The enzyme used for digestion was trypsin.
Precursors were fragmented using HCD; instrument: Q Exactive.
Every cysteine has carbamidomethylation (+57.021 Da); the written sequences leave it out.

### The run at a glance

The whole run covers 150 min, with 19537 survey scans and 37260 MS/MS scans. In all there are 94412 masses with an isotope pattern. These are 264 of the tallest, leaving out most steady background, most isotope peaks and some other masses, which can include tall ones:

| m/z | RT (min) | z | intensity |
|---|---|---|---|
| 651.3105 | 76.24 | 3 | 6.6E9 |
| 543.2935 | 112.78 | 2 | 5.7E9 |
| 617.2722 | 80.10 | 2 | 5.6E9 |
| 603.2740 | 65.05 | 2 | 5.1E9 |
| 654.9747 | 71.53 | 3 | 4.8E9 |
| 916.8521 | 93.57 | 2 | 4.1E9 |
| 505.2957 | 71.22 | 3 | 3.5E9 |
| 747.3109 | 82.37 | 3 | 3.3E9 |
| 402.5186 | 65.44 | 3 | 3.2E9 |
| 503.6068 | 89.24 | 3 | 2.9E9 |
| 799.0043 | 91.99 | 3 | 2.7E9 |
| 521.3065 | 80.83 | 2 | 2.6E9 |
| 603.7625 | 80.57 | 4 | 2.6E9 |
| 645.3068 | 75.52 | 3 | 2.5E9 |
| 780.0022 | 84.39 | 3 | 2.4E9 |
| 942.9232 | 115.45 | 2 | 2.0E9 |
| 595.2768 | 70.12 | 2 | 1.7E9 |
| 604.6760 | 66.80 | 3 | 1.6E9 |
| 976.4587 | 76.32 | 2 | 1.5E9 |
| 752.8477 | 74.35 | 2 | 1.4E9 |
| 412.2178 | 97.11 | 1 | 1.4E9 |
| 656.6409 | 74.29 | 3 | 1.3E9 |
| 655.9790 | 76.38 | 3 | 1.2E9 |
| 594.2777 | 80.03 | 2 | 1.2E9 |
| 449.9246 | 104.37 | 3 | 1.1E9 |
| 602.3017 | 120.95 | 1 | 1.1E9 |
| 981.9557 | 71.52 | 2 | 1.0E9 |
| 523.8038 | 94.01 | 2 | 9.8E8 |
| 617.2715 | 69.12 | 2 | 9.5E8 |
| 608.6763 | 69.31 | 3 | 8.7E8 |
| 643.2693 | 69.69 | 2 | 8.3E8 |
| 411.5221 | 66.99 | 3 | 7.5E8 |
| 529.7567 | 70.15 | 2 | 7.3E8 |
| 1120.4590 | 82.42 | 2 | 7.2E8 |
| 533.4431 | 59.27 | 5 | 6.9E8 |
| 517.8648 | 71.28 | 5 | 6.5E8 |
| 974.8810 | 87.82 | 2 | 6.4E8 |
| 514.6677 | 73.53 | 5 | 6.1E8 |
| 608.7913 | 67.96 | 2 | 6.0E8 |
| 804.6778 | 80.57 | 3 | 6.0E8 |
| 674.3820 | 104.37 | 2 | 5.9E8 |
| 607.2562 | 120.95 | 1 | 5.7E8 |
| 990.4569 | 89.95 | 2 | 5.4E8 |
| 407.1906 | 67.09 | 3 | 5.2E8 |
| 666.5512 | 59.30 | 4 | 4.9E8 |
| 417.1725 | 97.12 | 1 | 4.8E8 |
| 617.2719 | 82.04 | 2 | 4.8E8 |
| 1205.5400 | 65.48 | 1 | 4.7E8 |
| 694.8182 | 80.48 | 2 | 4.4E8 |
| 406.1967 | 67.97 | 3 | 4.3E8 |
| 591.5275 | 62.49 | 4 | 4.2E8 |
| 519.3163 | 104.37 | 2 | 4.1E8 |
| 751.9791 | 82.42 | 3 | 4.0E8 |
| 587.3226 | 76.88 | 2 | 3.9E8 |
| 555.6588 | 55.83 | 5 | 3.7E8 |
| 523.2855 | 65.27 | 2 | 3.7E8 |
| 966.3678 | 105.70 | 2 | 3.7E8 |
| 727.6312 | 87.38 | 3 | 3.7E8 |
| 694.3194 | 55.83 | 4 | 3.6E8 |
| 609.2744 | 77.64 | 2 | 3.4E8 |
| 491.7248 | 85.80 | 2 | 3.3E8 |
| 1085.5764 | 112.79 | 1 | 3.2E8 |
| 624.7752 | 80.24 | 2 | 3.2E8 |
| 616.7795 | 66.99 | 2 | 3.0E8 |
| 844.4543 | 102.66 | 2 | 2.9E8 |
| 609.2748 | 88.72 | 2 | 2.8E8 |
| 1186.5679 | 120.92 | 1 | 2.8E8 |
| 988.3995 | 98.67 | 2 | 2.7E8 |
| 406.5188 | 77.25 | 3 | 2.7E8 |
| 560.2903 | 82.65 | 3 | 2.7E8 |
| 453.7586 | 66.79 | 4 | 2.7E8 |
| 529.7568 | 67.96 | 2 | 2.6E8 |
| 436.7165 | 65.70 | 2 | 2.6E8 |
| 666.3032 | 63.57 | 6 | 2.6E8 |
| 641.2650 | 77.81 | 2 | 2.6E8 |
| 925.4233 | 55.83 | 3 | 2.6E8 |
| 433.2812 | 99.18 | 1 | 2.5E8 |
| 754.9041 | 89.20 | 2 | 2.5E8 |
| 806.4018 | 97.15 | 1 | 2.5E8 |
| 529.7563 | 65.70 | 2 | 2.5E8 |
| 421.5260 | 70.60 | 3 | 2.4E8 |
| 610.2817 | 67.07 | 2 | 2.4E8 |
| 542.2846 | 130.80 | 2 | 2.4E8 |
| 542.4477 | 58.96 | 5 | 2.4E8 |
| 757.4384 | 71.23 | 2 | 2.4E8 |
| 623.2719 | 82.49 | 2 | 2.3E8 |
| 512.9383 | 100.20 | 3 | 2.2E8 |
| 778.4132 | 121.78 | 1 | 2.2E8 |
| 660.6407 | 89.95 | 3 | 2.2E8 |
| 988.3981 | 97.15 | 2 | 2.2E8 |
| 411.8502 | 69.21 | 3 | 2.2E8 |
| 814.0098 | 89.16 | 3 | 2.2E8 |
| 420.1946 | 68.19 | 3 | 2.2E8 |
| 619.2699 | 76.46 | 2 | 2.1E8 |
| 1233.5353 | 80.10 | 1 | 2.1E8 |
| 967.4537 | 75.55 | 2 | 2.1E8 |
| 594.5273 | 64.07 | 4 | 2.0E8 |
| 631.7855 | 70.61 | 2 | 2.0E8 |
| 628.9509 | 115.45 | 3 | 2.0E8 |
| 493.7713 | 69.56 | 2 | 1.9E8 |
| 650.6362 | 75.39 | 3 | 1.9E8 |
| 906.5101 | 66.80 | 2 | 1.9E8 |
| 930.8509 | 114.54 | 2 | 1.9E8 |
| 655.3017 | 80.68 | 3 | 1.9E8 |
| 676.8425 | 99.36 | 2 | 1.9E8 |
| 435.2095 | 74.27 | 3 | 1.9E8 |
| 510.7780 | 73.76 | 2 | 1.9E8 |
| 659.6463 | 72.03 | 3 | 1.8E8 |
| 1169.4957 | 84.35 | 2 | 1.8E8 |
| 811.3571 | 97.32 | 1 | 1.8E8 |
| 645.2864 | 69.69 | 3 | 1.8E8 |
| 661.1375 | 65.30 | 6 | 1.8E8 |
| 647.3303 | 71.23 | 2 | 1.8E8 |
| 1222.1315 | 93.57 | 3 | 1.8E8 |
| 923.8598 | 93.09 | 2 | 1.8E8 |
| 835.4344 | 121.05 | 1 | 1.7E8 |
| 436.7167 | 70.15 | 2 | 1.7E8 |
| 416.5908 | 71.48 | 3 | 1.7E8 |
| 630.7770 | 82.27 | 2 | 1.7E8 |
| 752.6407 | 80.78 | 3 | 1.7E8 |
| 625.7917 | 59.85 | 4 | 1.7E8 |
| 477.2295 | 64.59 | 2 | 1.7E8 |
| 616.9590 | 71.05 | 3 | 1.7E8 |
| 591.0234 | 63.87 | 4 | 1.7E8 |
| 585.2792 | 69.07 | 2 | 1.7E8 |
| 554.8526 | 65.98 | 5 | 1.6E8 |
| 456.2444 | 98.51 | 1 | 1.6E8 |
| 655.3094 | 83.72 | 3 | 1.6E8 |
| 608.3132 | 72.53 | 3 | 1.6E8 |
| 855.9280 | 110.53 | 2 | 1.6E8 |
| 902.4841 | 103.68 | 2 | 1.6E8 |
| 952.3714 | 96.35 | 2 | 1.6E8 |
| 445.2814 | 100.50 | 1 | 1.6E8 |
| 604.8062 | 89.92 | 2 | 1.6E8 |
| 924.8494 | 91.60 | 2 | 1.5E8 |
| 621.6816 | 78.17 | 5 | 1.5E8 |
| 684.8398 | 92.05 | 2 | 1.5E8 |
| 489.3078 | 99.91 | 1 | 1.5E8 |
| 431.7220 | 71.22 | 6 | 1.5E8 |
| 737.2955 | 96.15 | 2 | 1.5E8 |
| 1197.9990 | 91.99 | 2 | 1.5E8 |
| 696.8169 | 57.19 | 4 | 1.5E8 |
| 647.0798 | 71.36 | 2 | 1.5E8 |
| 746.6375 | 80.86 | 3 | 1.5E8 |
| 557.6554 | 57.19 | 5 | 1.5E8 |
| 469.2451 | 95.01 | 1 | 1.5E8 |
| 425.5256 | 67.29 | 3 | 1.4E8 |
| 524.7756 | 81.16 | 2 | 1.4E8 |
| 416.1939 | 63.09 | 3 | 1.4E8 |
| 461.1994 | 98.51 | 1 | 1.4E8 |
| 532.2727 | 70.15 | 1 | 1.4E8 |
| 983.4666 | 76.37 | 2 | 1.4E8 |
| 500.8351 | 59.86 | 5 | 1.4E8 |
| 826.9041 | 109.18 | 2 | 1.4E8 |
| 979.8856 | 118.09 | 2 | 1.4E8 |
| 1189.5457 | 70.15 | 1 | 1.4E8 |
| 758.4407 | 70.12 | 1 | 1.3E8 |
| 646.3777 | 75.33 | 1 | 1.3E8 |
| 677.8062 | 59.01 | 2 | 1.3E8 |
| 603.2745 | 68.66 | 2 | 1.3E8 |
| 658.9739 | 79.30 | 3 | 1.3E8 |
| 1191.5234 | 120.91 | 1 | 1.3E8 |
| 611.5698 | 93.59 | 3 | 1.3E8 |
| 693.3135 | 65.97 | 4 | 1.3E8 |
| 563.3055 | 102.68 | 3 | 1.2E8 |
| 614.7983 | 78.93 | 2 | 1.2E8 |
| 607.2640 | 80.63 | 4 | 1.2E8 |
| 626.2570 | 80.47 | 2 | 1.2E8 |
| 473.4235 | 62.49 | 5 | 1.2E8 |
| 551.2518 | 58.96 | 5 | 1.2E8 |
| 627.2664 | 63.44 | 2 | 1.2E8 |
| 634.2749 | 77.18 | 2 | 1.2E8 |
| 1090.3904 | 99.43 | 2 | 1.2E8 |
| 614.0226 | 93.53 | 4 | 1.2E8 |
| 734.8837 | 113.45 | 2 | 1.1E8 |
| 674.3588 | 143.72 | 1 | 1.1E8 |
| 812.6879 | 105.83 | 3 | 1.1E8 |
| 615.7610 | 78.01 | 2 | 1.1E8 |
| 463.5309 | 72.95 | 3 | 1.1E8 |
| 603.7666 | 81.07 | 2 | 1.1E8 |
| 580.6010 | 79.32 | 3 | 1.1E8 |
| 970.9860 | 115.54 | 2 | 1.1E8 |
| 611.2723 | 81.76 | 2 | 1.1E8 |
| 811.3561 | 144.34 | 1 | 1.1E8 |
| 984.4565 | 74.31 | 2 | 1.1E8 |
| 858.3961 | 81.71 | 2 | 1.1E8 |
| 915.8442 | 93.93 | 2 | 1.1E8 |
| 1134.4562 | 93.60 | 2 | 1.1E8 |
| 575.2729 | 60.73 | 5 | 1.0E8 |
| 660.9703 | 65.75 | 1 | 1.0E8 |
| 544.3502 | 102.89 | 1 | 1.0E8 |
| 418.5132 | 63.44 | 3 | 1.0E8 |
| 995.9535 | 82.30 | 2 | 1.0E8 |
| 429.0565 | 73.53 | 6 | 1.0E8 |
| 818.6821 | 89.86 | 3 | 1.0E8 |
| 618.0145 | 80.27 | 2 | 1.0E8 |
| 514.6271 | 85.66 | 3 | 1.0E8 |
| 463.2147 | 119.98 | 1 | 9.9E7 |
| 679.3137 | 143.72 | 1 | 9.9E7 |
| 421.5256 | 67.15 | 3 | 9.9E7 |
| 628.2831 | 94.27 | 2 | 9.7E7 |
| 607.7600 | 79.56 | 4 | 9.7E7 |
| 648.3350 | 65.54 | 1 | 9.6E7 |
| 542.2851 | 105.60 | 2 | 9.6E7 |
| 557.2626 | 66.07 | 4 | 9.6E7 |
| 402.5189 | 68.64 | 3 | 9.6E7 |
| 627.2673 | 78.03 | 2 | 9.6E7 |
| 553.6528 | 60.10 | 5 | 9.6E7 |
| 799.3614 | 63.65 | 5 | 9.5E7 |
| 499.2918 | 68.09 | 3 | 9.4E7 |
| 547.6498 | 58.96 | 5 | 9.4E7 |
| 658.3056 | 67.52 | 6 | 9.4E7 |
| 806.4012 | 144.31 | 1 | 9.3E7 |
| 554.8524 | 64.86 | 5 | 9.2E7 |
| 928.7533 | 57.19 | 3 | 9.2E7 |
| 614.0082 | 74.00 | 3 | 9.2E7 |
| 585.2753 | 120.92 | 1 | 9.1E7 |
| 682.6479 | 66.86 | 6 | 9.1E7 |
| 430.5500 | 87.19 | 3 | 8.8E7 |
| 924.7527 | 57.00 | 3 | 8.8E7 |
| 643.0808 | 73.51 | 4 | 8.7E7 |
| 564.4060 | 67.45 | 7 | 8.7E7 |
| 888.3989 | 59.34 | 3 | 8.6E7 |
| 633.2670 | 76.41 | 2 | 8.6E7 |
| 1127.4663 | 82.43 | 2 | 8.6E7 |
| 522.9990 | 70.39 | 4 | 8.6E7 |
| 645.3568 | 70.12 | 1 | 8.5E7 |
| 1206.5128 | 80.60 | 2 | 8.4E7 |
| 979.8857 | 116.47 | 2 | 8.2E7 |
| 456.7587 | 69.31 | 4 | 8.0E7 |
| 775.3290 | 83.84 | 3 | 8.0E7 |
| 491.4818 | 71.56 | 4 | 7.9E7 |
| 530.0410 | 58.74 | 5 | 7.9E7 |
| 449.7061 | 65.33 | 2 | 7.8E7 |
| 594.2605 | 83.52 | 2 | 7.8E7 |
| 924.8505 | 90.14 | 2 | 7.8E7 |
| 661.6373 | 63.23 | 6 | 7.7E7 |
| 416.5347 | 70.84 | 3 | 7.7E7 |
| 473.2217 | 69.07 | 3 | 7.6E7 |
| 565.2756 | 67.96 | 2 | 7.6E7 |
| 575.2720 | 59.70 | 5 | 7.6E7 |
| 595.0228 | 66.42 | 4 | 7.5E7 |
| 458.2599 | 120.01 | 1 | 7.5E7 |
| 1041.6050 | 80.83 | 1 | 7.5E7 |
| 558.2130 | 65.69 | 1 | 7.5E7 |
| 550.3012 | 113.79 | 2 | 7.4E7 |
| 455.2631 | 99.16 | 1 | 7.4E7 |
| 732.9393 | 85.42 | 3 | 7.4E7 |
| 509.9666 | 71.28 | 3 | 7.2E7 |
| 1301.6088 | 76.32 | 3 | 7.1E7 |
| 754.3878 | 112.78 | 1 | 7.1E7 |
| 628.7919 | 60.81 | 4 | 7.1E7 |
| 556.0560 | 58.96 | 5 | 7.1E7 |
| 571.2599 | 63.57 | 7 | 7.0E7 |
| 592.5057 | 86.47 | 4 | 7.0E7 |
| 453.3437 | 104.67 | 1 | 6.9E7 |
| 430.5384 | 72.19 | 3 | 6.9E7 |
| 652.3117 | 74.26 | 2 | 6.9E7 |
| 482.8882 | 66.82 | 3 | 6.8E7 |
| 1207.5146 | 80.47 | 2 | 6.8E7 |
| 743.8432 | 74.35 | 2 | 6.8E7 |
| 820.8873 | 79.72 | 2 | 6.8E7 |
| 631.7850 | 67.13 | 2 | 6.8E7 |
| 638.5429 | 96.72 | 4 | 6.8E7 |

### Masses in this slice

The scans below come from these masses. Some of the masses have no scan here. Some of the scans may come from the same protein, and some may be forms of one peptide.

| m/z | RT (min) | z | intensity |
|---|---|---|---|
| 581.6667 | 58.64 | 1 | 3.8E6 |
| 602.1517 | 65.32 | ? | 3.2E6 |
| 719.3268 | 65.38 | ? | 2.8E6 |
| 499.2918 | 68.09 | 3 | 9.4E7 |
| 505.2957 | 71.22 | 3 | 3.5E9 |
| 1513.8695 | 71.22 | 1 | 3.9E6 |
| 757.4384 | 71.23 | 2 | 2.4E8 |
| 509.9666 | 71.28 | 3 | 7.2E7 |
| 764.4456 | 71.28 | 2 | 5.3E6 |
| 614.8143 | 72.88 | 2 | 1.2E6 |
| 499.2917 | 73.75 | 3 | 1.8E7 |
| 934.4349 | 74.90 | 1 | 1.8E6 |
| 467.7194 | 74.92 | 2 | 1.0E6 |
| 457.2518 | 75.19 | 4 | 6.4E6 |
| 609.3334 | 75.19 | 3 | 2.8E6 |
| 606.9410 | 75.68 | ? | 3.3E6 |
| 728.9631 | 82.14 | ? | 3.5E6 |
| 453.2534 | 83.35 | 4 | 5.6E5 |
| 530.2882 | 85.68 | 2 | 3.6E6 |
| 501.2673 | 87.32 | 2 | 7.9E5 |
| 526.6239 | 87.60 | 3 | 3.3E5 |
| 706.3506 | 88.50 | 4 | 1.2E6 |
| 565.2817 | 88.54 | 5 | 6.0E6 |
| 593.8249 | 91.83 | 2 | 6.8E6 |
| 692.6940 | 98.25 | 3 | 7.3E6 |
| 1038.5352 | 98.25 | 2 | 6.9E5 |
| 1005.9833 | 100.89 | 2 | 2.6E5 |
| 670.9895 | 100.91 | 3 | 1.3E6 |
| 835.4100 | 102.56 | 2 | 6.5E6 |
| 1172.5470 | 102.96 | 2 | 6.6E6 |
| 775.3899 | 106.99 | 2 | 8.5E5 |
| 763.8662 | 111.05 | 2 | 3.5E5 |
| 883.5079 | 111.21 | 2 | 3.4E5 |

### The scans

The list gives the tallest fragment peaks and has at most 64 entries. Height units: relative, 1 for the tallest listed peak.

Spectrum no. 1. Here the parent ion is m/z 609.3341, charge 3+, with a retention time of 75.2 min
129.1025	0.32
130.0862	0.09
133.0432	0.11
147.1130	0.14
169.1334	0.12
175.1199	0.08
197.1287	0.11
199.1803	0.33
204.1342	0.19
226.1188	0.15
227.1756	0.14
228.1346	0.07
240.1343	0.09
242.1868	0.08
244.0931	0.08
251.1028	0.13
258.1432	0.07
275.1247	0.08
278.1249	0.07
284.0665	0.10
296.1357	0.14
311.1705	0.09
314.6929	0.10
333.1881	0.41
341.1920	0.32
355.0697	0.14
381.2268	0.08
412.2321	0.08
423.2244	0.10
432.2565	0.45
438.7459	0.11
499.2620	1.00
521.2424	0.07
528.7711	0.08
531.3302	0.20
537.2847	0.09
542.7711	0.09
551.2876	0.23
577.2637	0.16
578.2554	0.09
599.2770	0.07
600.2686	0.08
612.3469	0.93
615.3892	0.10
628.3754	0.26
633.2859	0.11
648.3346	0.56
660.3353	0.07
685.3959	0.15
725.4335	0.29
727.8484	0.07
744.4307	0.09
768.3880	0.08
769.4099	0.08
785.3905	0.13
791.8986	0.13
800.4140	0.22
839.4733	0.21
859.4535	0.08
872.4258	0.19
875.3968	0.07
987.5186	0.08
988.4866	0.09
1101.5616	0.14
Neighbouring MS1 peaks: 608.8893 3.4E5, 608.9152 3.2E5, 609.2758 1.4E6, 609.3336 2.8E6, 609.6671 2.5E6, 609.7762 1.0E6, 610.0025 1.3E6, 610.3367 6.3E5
Matched peaks: 147.11 = y1 +K; 204.13 = y2 +G; 341.19 = y3 +H; 412.23 = y4 +A; 499.26 = y5 +S; 612.35 = y6 +I; 725.43 = y7 +L; 839.47 = y8 +N; 800.41 = y14(2+); 227.18 = b2 +IL; 615.39 = b5 +KM(ox)L; 744.43 = b6 +E; 859.45 = b7 +D; 987.52 = b8 +Q; 1101.56 = b9 +N; 551.29 = b9(2+); 129.10 = y1-H2O; 130.09 = y1-NH3; 727.85 = y13-NH3(2+); 791.90 = y14-NH3(2+); 169.13 = b3-H2O(2+); 542.77 = b9-NH3(2+); 199.18 = a2; 228.13 = int. NL; 242.19 = int. LK; 244.09 = int. DQ; 278.12 = int. SAH-H2O; 296.14 = int. SAH
Possible identities: {"ILKM(ox)LEDQNLISAHGK": "99%"}

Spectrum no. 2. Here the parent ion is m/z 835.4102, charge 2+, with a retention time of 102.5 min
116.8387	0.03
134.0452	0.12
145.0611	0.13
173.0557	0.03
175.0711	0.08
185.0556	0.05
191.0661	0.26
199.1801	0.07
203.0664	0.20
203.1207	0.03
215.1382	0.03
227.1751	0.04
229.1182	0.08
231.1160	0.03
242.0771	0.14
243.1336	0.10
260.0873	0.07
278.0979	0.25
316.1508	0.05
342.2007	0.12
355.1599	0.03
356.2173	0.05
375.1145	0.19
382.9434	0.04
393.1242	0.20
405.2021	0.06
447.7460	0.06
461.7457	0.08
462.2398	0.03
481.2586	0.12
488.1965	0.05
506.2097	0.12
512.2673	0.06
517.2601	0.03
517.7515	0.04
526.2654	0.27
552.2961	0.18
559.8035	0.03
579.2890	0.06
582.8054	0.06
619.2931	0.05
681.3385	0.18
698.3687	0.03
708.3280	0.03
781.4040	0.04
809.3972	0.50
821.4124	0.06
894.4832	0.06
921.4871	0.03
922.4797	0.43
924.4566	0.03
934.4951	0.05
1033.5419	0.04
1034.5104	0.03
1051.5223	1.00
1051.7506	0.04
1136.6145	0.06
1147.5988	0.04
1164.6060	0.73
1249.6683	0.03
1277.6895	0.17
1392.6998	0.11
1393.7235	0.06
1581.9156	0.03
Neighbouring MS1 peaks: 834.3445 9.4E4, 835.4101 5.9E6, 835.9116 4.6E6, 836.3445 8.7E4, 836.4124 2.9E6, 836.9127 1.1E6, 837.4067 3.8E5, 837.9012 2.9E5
Matched peaks: nothing assigned
Possible identities: no confident match

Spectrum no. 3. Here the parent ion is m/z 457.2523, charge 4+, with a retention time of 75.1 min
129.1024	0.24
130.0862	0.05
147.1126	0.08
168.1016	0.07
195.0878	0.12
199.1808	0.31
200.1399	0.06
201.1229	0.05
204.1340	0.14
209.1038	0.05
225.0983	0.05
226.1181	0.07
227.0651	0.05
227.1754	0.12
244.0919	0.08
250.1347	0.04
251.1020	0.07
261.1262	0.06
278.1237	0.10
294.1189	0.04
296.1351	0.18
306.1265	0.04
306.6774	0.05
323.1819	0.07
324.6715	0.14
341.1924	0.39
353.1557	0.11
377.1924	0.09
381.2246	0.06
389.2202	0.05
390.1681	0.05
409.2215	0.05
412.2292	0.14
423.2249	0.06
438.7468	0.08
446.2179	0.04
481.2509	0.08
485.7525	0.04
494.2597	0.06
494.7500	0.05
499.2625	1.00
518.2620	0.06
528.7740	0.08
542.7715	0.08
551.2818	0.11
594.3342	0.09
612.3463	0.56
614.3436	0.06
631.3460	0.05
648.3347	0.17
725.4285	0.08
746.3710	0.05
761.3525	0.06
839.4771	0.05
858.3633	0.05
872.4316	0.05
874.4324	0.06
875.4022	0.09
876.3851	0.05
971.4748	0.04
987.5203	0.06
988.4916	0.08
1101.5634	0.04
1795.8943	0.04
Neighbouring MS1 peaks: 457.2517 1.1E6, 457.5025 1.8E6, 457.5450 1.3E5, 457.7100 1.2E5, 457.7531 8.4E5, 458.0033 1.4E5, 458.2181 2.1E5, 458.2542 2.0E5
The same neutral mass as scan 1, at another charge and at about the same time. The peaks in common include scan 1's y1, y2, y3, y4, y5, y6, y7 and y8.
Matched peaks: 147.11 = y1 +K; 204.13 = y2 +G; 341.19 = y3 +H; 412.23 = y4 +A; 499.26 = y5 +S; 250.13 = y5(2+); 612.35 = y6 +I; 306.68 = y6(2+); 725.43 = y7 +L; 839.48 = y8 +N; 323.18 = y9(3+) +Q; 227.18 = b2 +IL; 987.52 = b8; 494.26 = b8(2+); 1101.56 = b9 +N; 551.28 = b9(2+); 129.10 = y1-H2O; 130.09 = y1-NH3; 481.25 = y5-H2O; 594.33 = y6-H2O; 485.75 = b8-NH3(2+); 542.77 = b9-NH3(2+); 199.18 = a2; 195.09 = int. HG; 201.12 = int. IS; 209.10 = int. AH; 244.09 = int. DQ; 261.13 = int. M(ox)L; 278.12 = int. SAH-H2O; 296.14 = int. SAH; 353.16 = int. SAHG; 389.22 = int. LKM(ox); 390.17 = int. M(ox)LE; 409.22 = int. ISAH; 518.26 = int. KM(ox)LE
Possible identities: {"ILKM(ox)LEDQNLISAHGK": "99%"}

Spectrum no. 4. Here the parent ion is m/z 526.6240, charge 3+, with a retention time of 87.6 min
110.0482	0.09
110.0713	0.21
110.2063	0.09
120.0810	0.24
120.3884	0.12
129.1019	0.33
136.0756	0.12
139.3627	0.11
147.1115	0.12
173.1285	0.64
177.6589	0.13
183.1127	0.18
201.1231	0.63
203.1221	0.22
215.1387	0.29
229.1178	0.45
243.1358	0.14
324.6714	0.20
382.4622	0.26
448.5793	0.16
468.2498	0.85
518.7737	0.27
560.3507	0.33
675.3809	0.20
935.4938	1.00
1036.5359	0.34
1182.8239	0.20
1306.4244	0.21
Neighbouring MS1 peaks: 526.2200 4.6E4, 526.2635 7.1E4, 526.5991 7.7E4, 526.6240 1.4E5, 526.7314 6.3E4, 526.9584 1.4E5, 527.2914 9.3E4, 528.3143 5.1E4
Matched peaks: 560.35 = y5; 675.38 = y6 +D; 935.49 = y8 +PY; 468.25 = y8(2+); 1036.54 = y9 +T; 518.77 = y9(2+); 201.12 = b2 +VT; 183.11 = b2-H2O; 173.13 = a2; 215.14 = int. LT; 229.12 = int. VE; 243.14 = int. EL; 136.08 = Y immonium
Possible identities: {"VTVELTPYDLSKGR": "90%"}

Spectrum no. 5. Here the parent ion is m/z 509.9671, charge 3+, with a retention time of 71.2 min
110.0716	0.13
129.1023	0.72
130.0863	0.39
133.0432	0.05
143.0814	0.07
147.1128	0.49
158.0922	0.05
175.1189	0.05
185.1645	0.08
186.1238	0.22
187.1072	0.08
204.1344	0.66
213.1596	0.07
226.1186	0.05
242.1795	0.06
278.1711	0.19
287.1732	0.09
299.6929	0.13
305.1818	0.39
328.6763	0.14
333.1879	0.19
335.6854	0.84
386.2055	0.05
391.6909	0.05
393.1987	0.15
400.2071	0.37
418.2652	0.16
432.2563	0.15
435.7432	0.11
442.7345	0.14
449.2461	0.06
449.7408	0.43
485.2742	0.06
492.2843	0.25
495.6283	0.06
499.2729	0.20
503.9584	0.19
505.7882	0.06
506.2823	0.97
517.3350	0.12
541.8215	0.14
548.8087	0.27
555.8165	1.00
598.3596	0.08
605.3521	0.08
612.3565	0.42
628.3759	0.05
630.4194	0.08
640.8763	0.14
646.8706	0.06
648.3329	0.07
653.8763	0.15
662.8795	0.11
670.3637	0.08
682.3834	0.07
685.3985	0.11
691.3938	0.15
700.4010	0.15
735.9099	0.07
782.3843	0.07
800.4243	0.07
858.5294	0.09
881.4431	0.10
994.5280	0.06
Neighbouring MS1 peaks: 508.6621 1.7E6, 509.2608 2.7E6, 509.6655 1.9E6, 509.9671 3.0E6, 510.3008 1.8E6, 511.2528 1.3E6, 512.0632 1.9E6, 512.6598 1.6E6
Matched peaks: 147.11 = y1 +K; 204.13 = y2 +G; 305.18 = y3 +T; 418.27 = y4 +L; 517.34 = y5 +V; 630.42 = y6 +I; 858.53 = y8 +EV; 278.17 = b4(2+); 670.36 = b5 +D; 335.69 = b5(2+); 400.21 = b6(2+) +E; 449.74 = b7(2+) +V; 506.28 = b8(2+) +I; 555.82 = b9(2+) +V; 612.36 = b10(2+) +L; 662.88 = b11(2+) +T; 691.39 = b12(2+) +G; 129.10 = y1-H2O; 130.09 = y1-NH3; 186.12 = y2-H2O; 187.11 = y2-NH3; 287.17 = y3-H2O; 782.38 = b6-NH3; 391.69 = b6-NH3(2+); 881.44 = b7-NH3; 994.53 = b8-NH3; 653.88 = b11-H2O(2+); 682.38 = b12-H2O(2+); 503.96 = prec-H2O(3+); 185.16 = int. VI-CO; 213.16 = int. VI
Possible identities: {"IRRD(me)DEVIVLTGK": "35%", "IR(me)RDDEVIVLTGK": "25%", "IRR(me)DDEVIVLTGK": "25%", "IRRDD(me)EVIVLTGK": "5%"}
The fragments leave the site open.

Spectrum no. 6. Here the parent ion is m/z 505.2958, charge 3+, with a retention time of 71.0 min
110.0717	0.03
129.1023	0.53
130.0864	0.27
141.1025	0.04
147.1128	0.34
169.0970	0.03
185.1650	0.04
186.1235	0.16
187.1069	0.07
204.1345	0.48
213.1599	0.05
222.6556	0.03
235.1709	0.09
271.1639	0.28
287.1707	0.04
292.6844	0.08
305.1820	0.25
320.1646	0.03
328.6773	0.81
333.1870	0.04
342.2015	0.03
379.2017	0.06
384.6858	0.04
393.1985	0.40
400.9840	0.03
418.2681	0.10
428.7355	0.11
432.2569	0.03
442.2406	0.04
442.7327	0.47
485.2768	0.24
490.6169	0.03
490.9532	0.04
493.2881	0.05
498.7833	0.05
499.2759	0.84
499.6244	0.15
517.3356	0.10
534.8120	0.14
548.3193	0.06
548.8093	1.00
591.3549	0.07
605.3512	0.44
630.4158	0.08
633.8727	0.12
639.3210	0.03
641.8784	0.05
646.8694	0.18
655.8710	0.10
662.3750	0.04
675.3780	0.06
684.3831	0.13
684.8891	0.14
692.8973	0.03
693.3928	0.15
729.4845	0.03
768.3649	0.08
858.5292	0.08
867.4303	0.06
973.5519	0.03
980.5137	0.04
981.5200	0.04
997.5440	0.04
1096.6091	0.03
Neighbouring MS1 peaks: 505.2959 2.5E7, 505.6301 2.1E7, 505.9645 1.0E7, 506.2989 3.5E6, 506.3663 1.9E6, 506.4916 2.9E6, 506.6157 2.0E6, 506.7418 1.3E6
Matched peaks: 147.11 = y1 +K; 204.13 = y2 +G; 305.18 = y3 +T; 418.27 = y4 +L; 517.34 = y5 +V; 630.42 = y6 +I; 729.48 = y7 +V; 858.53 = y8 +E; 973.55 = y9 +D; 271.16 = b4(2+); 328.68 = b5(2+) +D; 393.20 = b6(2+) +E; 442.73 = b7(2+) +V; 997.54 = b8 +I; 499.28 = b8(2+); 1096.61 = b9 +V; 548.81 = b9(2+); 605.35 = b10(2+) +L; 655.87 = b11(2+) +T; 684.38 = b12(2+) +G; 129.10 = y1-H2O; 130.09 = y1-NH3; 186.12 = y2-H2O; 187.11 = y2-NH3; 287.17 = y3-H2O; 639.32 = b5-NH3; 320.16 = b5-NH3(2+); 768.36 = b6-NH3; 384.69 = b6-NH3(2+); 867.43 = b7-NH3; 980.51 = b8-NH3; 646.87 = b11-H2O(2+); 675.38 = b12-H2O(2+); 499.62 = prec-NH3(3+); 185.17 = int. VI-CO; 213.16 = int. VI; 342.20 = int. EVI; 684.89 = b12(2+) M+1; 981.52 = b8-NH3 M+1
Possible identities: {"IRRDDEVIVLTGK": "99%"}

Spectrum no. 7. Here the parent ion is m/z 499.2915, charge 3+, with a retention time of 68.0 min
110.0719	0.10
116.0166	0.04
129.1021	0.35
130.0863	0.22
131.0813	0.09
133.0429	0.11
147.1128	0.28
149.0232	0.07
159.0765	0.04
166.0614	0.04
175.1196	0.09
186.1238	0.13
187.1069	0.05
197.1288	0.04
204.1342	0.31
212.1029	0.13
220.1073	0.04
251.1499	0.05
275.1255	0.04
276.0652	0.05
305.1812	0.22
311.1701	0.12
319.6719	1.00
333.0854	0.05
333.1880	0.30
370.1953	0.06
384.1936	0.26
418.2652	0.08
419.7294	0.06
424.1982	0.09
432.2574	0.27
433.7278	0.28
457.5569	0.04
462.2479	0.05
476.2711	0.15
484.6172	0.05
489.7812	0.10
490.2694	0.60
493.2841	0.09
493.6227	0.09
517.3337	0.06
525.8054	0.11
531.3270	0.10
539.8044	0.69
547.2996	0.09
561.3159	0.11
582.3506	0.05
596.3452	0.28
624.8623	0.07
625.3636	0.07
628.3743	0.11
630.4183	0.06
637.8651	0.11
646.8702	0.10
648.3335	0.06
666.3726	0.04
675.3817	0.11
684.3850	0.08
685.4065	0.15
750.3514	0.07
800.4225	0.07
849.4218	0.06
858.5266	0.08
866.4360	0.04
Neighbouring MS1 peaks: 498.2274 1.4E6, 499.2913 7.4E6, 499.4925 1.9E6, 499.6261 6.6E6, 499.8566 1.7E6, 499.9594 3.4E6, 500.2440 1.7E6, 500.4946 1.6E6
Matched peaks: 147.11 = y1 +K; 204.13 = y2 +G; 305.18 = y3 +T; 418.27 = y4 +L; 517.33 = y5 +V; 630.42 = y6 +I; 858.53 = y8 +EV; 319.67 = b5(2+); 384.19 = b6(2+) +E; 433.73 = b7(2+) +V; 490.27 = b8(2+) +I; 539.80 = b9(2+) +V; 596.35 = b10(2+) +L; 646.87 = b11(2+) +T; 675.38 = b12(2+) +G; 129.10 = y1-H2O; 130.09 = y1-NH3; 186.12 = y2-H2O; 187.11 = y2-NH3; 750.35 = b6-NH3; 849.42 = b7-NH3; 637.87 = b11-H2O(2+); 666.37 = b12-H2O(2+); 493.28 = prec-H2O(3+); 131.08 = int. TG-CO; 159.08 = int. TG; 493.62 = prec-H2O(3+) M+1
Possible identities: {"IRRD(-h2o)DEVIVLTGK": "45%", "IRRDD(-h2o)EVIVLTGK": "45%"}
The fragments leave the site open.

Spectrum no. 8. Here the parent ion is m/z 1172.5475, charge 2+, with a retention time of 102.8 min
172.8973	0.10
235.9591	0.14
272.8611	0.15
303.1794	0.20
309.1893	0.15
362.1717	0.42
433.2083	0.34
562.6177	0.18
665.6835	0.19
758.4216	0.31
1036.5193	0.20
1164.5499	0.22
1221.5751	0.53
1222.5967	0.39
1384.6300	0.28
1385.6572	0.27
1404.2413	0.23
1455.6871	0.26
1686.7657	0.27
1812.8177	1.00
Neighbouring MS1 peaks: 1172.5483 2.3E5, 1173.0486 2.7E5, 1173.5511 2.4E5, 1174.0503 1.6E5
Matched peaks: nothing assigned
Possible identities: unknown

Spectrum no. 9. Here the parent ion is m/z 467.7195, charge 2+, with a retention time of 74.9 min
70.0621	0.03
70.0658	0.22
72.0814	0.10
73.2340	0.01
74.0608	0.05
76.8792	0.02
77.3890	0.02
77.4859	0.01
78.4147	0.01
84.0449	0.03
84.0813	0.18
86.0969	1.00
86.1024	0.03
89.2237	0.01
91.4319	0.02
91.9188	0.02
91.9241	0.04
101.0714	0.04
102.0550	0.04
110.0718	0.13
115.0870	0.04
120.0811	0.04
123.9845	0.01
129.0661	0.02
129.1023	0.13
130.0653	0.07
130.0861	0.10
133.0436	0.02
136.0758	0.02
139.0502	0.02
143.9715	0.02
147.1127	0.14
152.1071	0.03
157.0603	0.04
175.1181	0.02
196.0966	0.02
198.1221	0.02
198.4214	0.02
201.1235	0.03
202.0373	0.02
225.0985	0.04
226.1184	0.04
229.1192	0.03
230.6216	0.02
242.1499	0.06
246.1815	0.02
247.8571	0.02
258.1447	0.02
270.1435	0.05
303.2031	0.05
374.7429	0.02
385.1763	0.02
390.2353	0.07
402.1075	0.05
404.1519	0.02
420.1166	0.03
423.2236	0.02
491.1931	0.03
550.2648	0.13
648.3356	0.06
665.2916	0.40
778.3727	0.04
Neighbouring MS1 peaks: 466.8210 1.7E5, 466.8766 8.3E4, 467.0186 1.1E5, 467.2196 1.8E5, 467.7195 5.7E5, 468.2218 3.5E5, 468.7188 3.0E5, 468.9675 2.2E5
Matched peaks: 147.11 = y1 +K; 246.18 = y2 +V; 303.20 = y3 +G; 390.24 = y4 +S; 550.26 = y5 +C; 665.29 = y6 +D; 778.37 = y7 +L; 157.06 = b2 +(fo)-GA; 270.14 = b3 +L; 385.18 = b4 +D; 129.10 = y1-H2O; 130.09 = y1-NH3; 139.05 = b2-H2O; 129.07 = a2; 242.15 = a3; 201.12 = int. LD-CO; 229.12 = int. LD; 420.12 = int. DCSG; 72.08 = V immonium; 84.08 = K-NH3 immonium; 86.10 = L/I immonium; 133.04 = C(cam) immonium
Possible identities: {"(fo)-GALDCSGVK": "85%"}

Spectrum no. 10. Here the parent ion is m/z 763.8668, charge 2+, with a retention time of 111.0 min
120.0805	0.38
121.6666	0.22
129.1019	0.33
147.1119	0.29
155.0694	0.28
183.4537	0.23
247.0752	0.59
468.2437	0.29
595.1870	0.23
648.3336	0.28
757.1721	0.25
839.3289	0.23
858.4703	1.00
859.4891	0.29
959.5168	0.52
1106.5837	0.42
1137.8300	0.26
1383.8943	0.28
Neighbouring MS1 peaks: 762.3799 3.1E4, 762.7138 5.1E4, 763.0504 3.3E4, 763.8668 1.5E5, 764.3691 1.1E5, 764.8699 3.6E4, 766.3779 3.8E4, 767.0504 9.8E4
Matched peaks: 147.11 = y1 +K; 648.33 = y5; 858.47 = y7 +PI; 959.52 = y8 +T; 1106.58 = y9 +F; 247.08 = b2 +MD; 129.10 = y1-H2O; 468.24 = int. PIEQ; 120.08 = F immonium
Possible identities: {"MDSSFTPIEQMLK": "99%"}

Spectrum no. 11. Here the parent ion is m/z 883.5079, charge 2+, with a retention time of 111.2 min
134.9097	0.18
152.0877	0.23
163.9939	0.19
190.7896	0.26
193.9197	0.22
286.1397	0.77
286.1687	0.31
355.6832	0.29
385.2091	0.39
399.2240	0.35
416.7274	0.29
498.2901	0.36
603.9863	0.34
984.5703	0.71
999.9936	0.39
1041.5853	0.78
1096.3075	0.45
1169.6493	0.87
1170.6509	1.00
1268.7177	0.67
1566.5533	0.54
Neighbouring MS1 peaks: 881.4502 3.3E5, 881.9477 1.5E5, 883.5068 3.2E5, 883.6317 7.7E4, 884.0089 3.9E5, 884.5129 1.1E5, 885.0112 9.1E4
Matched peaks: 984.57 = y10; 1041.59 = y11 +G; 1169.65 = y13 +GA; 1268.72 = y14 +V; 286.14 = b3 +GEV; 385.21 = b4 +V; 498.29 = b5 +L; 1170.65 = y13 M+1
Possible identities: {"GEVVLVGAGPGDAGLLTLK": "90%"}

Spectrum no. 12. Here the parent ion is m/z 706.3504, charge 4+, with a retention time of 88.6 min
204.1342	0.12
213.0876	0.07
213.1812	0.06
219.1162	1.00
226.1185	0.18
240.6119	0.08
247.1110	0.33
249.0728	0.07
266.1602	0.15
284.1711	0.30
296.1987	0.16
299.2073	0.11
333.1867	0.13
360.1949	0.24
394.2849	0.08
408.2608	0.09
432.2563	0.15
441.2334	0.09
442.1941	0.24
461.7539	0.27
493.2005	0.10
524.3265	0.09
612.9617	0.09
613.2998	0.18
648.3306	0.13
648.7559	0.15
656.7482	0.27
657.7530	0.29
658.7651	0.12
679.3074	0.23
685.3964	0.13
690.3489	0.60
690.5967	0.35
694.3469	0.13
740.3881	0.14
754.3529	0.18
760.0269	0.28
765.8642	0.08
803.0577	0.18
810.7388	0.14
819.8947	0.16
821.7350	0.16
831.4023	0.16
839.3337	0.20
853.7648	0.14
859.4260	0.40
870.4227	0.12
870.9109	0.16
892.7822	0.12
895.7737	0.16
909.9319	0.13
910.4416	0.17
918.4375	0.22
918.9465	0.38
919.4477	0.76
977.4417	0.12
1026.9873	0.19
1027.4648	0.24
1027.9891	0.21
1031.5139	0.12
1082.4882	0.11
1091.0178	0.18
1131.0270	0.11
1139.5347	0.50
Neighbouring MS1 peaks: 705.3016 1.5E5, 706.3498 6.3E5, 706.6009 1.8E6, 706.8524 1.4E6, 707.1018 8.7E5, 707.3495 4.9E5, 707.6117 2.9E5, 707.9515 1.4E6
Matched peaks: 284.17 = y2 +HK; 694.35 = y5 +CHI; 831.40 = y6 +H; 918.44 = y7 +S; 1031.51 = y8 +L; 819.89 = y12(2+); 870.42 = y13(2+) +T; 918.95 = y14(2+) +P; 612.96 = y14(3+); 1026.99 = y16(2+) +TD; 1091.02 = y17(2+) +Q; 1139.53 = y18(2+) +P; 760.03 = y18(3+); 821.74 = y20(3+) +GK; 859.43 = y21(3+) +L; 247.11 = b2 +M(ox)V; 360.19 = b3 +L; 266.16 = y2-H2O; 754.35 = y11-H2O(2+); 909.93 = y14-H2O(2+); 910.44 = y14-NH3(2+); 1082.49 = y17-NH3(2+); 1131.03 = y18-NH3(2+); 296.20 = b3-CH4SO; 219.12 = a2; 690.35 = prec-CH4SO(4+); 213.09 = int. DP; 226.12 = int. PQ; 299.21 = int. LGK; 441.23 = int. PTLE; 442.19 = int. PQTD; 613.30 = y14(3+) M+1; 690.60 = prec-CH4SO(4+) M+1; 919.45 = y14(2+) M+1
Possible identities: {"M(ox)VLGKPQTDPTLEW(diox)FLSHCHIHK": "85%"}

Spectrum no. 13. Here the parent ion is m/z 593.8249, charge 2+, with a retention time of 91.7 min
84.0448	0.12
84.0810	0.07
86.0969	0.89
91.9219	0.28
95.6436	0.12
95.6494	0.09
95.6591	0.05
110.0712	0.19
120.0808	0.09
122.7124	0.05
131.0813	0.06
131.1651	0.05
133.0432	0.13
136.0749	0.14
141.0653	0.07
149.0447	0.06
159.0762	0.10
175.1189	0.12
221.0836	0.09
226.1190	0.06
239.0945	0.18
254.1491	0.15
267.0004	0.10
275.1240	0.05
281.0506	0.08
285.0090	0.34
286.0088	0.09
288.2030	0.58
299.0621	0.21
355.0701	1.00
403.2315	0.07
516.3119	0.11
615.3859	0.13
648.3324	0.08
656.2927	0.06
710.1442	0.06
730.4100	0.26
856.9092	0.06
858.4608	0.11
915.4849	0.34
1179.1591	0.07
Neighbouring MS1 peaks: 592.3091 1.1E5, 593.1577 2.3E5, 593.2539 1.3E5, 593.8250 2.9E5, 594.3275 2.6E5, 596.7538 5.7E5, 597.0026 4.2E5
Matched peaks: 175.12 = y1 +R; 288.20 = y2 +I; 403.23 = y3 +D; 516.31 = y4 +I; 615.39 = y5 +V; 730.41 = y6 +D; 858.46 = y7 +Q; 915.48 = y8 +G; 159.08 = b2 +GT; 141.07 = b2-H2O; 254.15 = b3-H2O; 131.08 = a2; 84.04 = Q-NH3 immonium; 86.10 = L/I immonium
Possible identities: {"GTLGQDVIDIR": "99%"}

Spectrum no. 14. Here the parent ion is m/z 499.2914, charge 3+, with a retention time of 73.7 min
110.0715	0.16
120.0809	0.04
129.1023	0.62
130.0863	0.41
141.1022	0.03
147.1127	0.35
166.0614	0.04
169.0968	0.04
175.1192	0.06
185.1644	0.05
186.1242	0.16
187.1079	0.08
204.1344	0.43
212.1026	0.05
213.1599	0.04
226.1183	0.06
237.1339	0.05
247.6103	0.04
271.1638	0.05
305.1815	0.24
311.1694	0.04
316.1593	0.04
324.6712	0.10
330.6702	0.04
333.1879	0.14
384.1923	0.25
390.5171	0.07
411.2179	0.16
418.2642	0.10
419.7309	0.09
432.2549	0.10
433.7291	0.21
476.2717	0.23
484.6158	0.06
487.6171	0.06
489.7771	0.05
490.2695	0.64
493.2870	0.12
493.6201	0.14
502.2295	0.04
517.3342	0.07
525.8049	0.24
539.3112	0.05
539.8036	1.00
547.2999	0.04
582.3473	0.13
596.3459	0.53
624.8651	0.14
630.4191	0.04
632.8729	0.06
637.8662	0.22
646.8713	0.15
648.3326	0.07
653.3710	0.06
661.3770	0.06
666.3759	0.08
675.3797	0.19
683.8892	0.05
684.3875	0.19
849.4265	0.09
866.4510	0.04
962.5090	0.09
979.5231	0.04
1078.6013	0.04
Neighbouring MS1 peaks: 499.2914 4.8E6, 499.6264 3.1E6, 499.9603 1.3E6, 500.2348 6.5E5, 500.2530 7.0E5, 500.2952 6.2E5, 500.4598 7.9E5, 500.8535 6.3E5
Relative to scan 6, the neutral mass is about 18.01 Da lighter. Shared peaks include scan 6's b4(2+), y1, y2, y3, y4, y5 and y6. Shifted by that mass, divided by the ion's charge: that scan's b6(2+) to 384.19, b7(2+) to 433.73, b8 to 979.52, b8(2+) to 490.27, b9 to 1078.60.
Matched peaks: 147.11 = y1 +K; 204.13 = y2 +G; 305.18 = y3 +T; 418.26 = y4 +L; 517.33 = y5 +V; 630.42 = y6 +I; 271.16 = b4(2+); 384.19 = b6(2+) +D(-h2o)E; 866.45 = b7 +V; 433.73 = b7(2+); 979.52 = b8 +I; 490.27 = b8(2+); 1078.60 = b9 +V; 539.80 = b9(2+); 596.35 = b10(2+) +L; 646.87 = b11(2+) +T; 675.38 = b12(2+) +G; 129.10 = y1-H2O; 130.09 = y1-NH3; 186.12 = y2-H2O; 187.11 = y2-NH3; 849.43 = b7-NH3; 962.51 = b8-NH3; 637.87 = b11-H2O(2+); 666.38 = b12-H2O(2+); 493.29 = prec-H2O(3+); 493.62 = prec-NH3(3+); 185.16 = int. VI-CO; 213.16 = int. VI
Possible identities: {"IRRDD(-h2o)EVIVLTGK": "60%", "IRRDDE(-h2o)VIVLTGK": "20%", "IRRD(-h2o)DEVIVLTGK": "10%"}
The fragments leave the site open.

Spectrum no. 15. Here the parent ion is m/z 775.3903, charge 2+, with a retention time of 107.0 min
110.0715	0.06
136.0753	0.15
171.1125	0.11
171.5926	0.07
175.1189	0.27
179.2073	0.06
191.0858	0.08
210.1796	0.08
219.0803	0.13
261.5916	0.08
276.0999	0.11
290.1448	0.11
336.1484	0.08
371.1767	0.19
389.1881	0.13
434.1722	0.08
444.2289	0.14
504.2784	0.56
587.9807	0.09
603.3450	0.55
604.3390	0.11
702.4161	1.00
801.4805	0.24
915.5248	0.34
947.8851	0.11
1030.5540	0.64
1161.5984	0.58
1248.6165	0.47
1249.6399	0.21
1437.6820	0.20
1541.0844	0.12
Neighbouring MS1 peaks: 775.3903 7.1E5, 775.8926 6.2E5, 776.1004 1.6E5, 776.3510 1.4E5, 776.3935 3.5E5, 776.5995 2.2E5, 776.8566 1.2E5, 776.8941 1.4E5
Matched peaks: 175.12 = y1 +R; 290.14 = y2 +D; 504.28 = y4 +TL; 603.35 = y5 +V; 702.42 = y6 +V; 801.48 = y7 +V; 915.52 = y8 +N; 1030.55 = y9 +D; 1161.60 = y10 +M; 1248.62 = y11 +S; 171.11 = b2 +LG; 389.19 = b4 +MS; 371.18 = b4-H2O; 191.09 = int. MS-CO; 219.08 = int. MS; 276.10 = int. GMS
Possible identities: {"LGMSMDNVVVTLDR": "99%"}

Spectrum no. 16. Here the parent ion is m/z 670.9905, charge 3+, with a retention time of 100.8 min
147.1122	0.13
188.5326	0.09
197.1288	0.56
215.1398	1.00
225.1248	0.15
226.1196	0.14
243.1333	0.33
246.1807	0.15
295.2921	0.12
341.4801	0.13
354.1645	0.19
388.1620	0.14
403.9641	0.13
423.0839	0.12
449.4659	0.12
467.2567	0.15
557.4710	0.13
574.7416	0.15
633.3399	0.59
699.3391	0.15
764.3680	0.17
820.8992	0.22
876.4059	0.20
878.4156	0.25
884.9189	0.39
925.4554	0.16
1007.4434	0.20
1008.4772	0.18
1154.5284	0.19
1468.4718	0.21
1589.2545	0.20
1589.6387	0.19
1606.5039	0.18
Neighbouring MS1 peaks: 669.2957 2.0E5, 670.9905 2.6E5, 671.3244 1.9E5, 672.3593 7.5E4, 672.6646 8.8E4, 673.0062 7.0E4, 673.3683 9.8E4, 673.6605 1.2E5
Matched peaks: 147.11 = y1 +K; 246.18 = y2 +V; 633.34 = y6; 764.37 = y7 +M; 878.42 = y8 +N; 1154.53 = y10 +FE; 699.34 = y12(2+) +DK; 884.92 = y15(2+) +ELE; 243.13 = b2 +EI; 876.41 = y15-NH3(2+); 225.12 = b2-H2O; 354.16 = b3-H2O; 467.26 = b4-H2O; 215.14 = a2; 388.16 = int. MGAQ
Possible identities: {"EIELEDKFENMGAQMVK": "99%"}

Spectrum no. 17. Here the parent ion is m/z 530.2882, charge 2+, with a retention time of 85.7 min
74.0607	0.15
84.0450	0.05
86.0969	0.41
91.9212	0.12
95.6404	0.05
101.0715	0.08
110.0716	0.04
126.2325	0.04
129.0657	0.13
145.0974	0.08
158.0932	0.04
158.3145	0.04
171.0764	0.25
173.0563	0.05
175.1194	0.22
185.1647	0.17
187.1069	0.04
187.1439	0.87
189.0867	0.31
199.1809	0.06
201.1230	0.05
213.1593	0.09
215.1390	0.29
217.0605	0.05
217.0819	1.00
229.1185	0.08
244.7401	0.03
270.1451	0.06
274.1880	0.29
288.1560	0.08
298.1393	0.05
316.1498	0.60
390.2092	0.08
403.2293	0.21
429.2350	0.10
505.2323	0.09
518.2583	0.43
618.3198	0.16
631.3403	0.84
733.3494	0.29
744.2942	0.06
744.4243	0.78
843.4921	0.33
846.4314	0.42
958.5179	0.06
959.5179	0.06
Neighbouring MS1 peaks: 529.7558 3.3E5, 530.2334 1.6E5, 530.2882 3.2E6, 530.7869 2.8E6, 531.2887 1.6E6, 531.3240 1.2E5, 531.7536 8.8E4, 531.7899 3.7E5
Matched peaks: nothing assigned
Possible identities: unknown

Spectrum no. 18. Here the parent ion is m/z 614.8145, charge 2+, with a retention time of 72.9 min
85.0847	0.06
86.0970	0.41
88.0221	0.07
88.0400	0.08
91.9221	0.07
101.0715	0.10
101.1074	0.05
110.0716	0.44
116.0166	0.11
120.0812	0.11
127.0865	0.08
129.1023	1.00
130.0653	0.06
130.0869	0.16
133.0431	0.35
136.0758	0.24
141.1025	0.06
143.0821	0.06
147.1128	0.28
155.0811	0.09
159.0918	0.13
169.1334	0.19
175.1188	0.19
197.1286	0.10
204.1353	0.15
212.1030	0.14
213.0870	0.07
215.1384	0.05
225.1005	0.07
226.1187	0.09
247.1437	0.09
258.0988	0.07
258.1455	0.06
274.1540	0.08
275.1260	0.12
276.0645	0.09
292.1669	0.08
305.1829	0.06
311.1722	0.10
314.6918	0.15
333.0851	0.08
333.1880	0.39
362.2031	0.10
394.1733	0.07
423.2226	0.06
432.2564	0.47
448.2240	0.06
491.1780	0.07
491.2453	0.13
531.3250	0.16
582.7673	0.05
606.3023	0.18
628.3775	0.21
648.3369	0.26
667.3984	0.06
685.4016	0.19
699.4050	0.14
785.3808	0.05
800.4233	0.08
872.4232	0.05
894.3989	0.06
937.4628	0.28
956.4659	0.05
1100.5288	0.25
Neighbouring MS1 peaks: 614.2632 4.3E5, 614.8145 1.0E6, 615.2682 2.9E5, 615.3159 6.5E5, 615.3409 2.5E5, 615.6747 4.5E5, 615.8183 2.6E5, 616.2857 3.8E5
Matched peaks: 147.11 = y1 +K; 204.14 = y2 +G; 305.18 = y3 +T; 362.20 = y4 +G; 491.25 = y5 +E; 937.46 = y9; 1100.53 = y10 +Y; 292.17 = b2 +KY; 129.10 = y1-H2O; 130.09 = y1-NH3; 274.15 = b2-H2O; 101.11 = a1; 606.30 = prec-NH3(2+); 86.10 = L/I immonium; 120.08 = F immonium; 136.08 = Y immonium
Possible identities: {"KYGFEIEGTGK": "99%"}

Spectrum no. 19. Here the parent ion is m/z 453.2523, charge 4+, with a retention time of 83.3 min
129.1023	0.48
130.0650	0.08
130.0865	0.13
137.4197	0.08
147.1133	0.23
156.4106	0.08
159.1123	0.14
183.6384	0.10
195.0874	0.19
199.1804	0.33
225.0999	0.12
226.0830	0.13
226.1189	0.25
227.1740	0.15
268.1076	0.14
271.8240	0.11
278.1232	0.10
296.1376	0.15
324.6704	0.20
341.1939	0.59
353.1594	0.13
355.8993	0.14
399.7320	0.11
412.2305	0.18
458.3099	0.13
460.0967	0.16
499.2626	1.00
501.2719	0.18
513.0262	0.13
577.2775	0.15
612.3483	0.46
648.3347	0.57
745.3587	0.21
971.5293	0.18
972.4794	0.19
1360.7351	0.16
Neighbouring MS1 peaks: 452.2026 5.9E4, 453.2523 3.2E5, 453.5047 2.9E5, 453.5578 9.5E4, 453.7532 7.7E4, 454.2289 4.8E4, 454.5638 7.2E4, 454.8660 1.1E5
Relative to scan 3, the neutral mass is about 16.00 Da lighter. Shared peaks include scan 3's b2, y1, y3, y4, y5 and y6. Moved by the same mass: that scan's b8 to 971.53.
Matched peaks: 147.11 = y1 +K; 341.19 = y3 +HG; 412.23 = y4 +A; 499.26 = y5 +S; 612.35 = y6 +I; 227.17 = b2 +IL; 971.53 = b8; 129.10 = y1-H2O; 130.09 = y1-NH3; 199.18 = a2; 195.09 = int. HG; 278.12 = int. SAH-H2O; 296.14 = int. SAH; 353.16 = int. SAHG
Possible identities: {"ILKMLEDQNLISAHGK": "90%"}

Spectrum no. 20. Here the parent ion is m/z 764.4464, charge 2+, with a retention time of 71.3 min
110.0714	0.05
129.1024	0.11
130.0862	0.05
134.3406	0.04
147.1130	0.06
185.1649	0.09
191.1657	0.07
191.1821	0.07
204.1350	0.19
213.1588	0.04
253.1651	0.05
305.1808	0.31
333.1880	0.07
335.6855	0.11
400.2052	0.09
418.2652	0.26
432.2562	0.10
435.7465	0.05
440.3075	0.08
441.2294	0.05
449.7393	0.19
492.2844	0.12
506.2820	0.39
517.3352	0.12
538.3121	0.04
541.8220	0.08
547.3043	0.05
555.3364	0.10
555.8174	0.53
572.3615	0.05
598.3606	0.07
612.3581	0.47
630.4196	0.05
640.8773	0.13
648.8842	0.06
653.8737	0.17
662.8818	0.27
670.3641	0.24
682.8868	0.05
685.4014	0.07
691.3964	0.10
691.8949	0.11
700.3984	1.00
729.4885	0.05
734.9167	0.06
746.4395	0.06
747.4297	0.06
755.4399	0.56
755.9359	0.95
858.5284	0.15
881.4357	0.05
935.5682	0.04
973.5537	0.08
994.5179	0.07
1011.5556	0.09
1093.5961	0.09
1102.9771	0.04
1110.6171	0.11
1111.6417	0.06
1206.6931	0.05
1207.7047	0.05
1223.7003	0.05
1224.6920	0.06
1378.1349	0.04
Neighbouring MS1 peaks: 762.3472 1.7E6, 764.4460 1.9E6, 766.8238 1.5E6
Compared with scan 6, this peptide measures about 14.01 Da heavier. Shared peaks include that scan's y2, y3, y4, y5, y6, y7, y8 and y9. Moved by the same mass, divided by the ion's charge: scan 6's b6(2+) to 400.21, b7(2+) to 449.74, b8 to 1011.56, b8(2+) to 506.28, b9 to 1110.62.
Matched peaks: 147.11 = y1 +K; 204.14 = y2 +G; 305.18 = y3 +T; 418.27 = y4 +L; 517.34 = y5 +V; 630.42 = y6 +I; 729.49 = y7 +V; 858.53 = y8 +E; 973.55 = y9 +D; 440.31 = b3 +IRR(me); 555.34 = b4 +D; 670.36 = b5 +D; 400.21 = b6(2+) +E; 449.74 = b7(2+) +V; 1011.56 = b8 +I; 506.28 = b8(2+); 1110.62 = b9 +V; 555.82 = b9(2+); 1223.70 = b10 +L; 612.36 = b10(2+); 662.88 = b11(2+) +T; 691.40 = b12(2+) +G; 129.10 = y1-H2O; 130.09 = y1-NH3; 253.17 = b2-NH3; 538.31 = b4-NH3; 881.44 = b7-NH3; 441.23 = b7-NH3(2+); 994.52 = b8-NH3; 1093.60 = b9-NH3; 547.30 = b9-NH3(2+); 1206.69 = b10-NH3; 653.87 = b11-H2O(2+); 682.89 = b12-NH3(2+); 755.44 = prec-H2O(2+); 755.94 = prec-NH3(2+); 185.16 = int. VI-CO; 213.16 = int. VI; 691.89 = b12(2+) M+1; 1207.70 = b10-NH3 M+1
Possible identities: {"IRR(me)DDEVIVLTGK": "55%", "IRRD(me)DEVIVLTGK": "30%", "IR(me)RDDEVIVLTGK": "5%"}
The fragments leave the site open.

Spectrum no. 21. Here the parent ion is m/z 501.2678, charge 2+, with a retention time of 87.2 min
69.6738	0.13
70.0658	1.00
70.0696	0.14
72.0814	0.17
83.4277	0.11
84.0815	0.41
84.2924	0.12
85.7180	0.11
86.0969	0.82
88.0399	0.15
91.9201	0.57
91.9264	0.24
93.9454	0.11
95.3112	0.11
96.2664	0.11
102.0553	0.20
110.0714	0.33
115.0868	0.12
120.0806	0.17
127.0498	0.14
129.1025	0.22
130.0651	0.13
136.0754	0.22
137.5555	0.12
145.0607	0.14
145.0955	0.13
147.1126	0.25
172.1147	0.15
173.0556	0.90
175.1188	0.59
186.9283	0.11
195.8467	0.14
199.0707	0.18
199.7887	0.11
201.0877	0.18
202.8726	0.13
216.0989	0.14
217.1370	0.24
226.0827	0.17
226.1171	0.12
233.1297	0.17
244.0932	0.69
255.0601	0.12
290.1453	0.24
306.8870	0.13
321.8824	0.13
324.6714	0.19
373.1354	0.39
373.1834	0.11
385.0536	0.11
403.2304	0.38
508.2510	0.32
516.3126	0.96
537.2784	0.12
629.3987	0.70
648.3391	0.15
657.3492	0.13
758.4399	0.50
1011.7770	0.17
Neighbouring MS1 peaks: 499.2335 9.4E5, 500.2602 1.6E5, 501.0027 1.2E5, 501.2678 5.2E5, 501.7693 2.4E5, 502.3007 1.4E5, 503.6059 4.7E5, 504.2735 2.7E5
Matched peaks: 175.12 = y1 +R; 290.15 = y2 +D; 403.23 = y3 +I; 516.31 = y4 +L; 629.40 = y5 +I; 758.44 = y6 +E; 173.06 = b2 +DG; 244.09 = b3 +A; 373.14 = b4 +E; 226.08 = b3-H2O; 88.04 = a1; 145.06 = a2; 216.10 = a3; 201.09 = int. AE; 86.10 = L/I immonium; 102.06 = E immonium
Possible identities: {"DGAEILIDR": "99%"}

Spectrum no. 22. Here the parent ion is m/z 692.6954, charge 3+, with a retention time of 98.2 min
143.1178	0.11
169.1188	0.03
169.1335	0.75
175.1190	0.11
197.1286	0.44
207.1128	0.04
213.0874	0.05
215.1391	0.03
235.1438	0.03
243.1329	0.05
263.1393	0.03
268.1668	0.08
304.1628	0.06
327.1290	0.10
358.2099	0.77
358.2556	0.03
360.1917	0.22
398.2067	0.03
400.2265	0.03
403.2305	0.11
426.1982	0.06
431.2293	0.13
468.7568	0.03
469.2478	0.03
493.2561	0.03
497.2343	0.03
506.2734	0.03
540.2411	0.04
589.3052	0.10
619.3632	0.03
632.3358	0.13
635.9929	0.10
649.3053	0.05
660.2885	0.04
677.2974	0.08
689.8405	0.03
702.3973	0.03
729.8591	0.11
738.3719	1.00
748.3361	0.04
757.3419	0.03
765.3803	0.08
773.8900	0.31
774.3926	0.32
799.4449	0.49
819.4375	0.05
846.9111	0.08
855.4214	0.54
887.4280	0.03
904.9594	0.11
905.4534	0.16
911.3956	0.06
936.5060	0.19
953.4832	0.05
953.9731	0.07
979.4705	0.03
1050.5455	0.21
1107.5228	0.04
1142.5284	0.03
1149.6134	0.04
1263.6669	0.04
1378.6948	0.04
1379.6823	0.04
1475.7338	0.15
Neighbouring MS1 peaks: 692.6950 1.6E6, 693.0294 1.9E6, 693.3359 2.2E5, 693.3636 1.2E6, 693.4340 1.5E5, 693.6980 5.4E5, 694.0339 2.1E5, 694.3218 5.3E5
Matched peaks: 175.12 = y1 +R; 403.23 = y3 +ID; 589.31 = y4 +W; 702.40 = y5 +L; 799.44 = y6 +P; 400.23 = y6(2+); 936.51 = y7 +H; 468.76 = y7(2+); 1050.55 = y8 +N; 1149.61 = y9 +V; 1378.69 = y11 +ND; 689.84 = y11(2+); 1475.73 = y12 +P; 738.37 = y12(2+); 773.89 = y13(2+) +A; 855.42 = y14(2+) +Y; 904.96 = y15(2+) +V; 953.48 = y16(2+) +P; 635.99 = y16(3+); 268.17 = b3 +GIP; 729.86 = y12-NH3(2+); 765.38 = y13-NH3(2+); 846.91 = y14-NH3(2+); 143.12 = a2; 169.13 = int. PV-CO; 197.13 = int. PV; 235.14 = int. VY-CO; 263.14 = int. VY; 327.13 = int. PND; 360.19 = int. PVY; 426.20 = int. PNDV; 431.23 = int. PVYA; 540.24 = int. PNDVN; 677.30 = int. PNDVNH; 774.39 = y13(2+) M+1; 905.45 = y15(2+) M+1
Possible identities: {"GIPVYAPNDVNHPLWIDR": "98%"}

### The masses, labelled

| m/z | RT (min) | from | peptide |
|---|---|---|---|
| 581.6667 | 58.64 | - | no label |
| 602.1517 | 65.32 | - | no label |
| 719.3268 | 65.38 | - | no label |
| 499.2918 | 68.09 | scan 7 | IRRD(-h2o)DEVIVLTGK (site uncertain) |
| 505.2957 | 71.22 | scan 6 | IRRDDEVIVLTGK |
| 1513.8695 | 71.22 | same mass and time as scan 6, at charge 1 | IRRDDEVIVLTGK |
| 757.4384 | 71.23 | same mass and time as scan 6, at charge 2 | IRRDDEVIVLTGK |
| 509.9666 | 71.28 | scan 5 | IRRD(me)DEVIVLTGK (site uncertain) |
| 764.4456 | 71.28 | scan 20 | IRR(me)DDEVIVLTGK (site uncertain) |
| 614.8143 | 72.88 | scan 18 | KYGFEIEGTGK |
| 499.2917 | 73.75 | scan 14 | IRRDD(-h2o)EVIVLTGK (site uncertain) |
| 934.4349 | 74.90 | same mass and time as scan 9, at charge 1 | (fo)-GALDCSGVK |
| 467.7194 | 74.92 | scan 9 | (fo)-GALDCSGVK |
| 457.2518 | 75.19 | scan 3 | ILKM(ox)LEDQNLISAHGK |
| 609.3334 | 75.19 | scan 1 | ILKM(ox)LEDQNLISAHGK |
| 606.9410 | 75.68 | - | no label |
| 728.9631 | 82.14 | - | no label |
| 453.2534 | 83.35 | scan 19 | ILKMLEDQNLISAHGK |
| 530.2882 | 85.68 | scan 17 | no label |
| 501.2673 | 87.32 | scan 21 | DGAEILIDR |
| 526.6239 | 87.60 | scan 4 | VTVELTPYDLSKGR |
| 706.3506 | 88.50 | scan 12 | M(ox)VLGKPQTDPTLEW(diox)FLSHCHIHK |
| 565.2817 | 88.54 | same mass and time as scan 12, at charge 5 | M(ox)VLGKPQTDPTLEW(diox)FLSHCHIHK |
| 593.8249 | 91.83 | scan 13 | GTLGQDVIDIR |
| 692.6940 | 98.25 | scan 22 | GIPVYAPNDVNHPLWIDR |
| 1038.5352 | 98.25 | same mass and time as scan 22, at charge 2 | GIPVYAPNDVNHPLWIDR |
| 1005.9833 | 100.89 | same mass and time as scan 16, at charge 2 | EIELEDKFENMGAQMVK |
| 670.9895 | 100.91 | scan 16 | EIELEDKFENMGAQMVK |
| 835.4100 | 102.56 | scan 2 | no label |
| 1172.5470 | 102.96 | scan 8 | no label |
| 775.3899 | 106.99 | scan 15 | LGMSMDNVVVTLDR |
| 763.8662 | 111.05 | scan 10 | MDSSFTPIEQMLK |
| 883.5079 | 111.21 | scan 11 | GEVVLVGAGPGDAGLLTLK |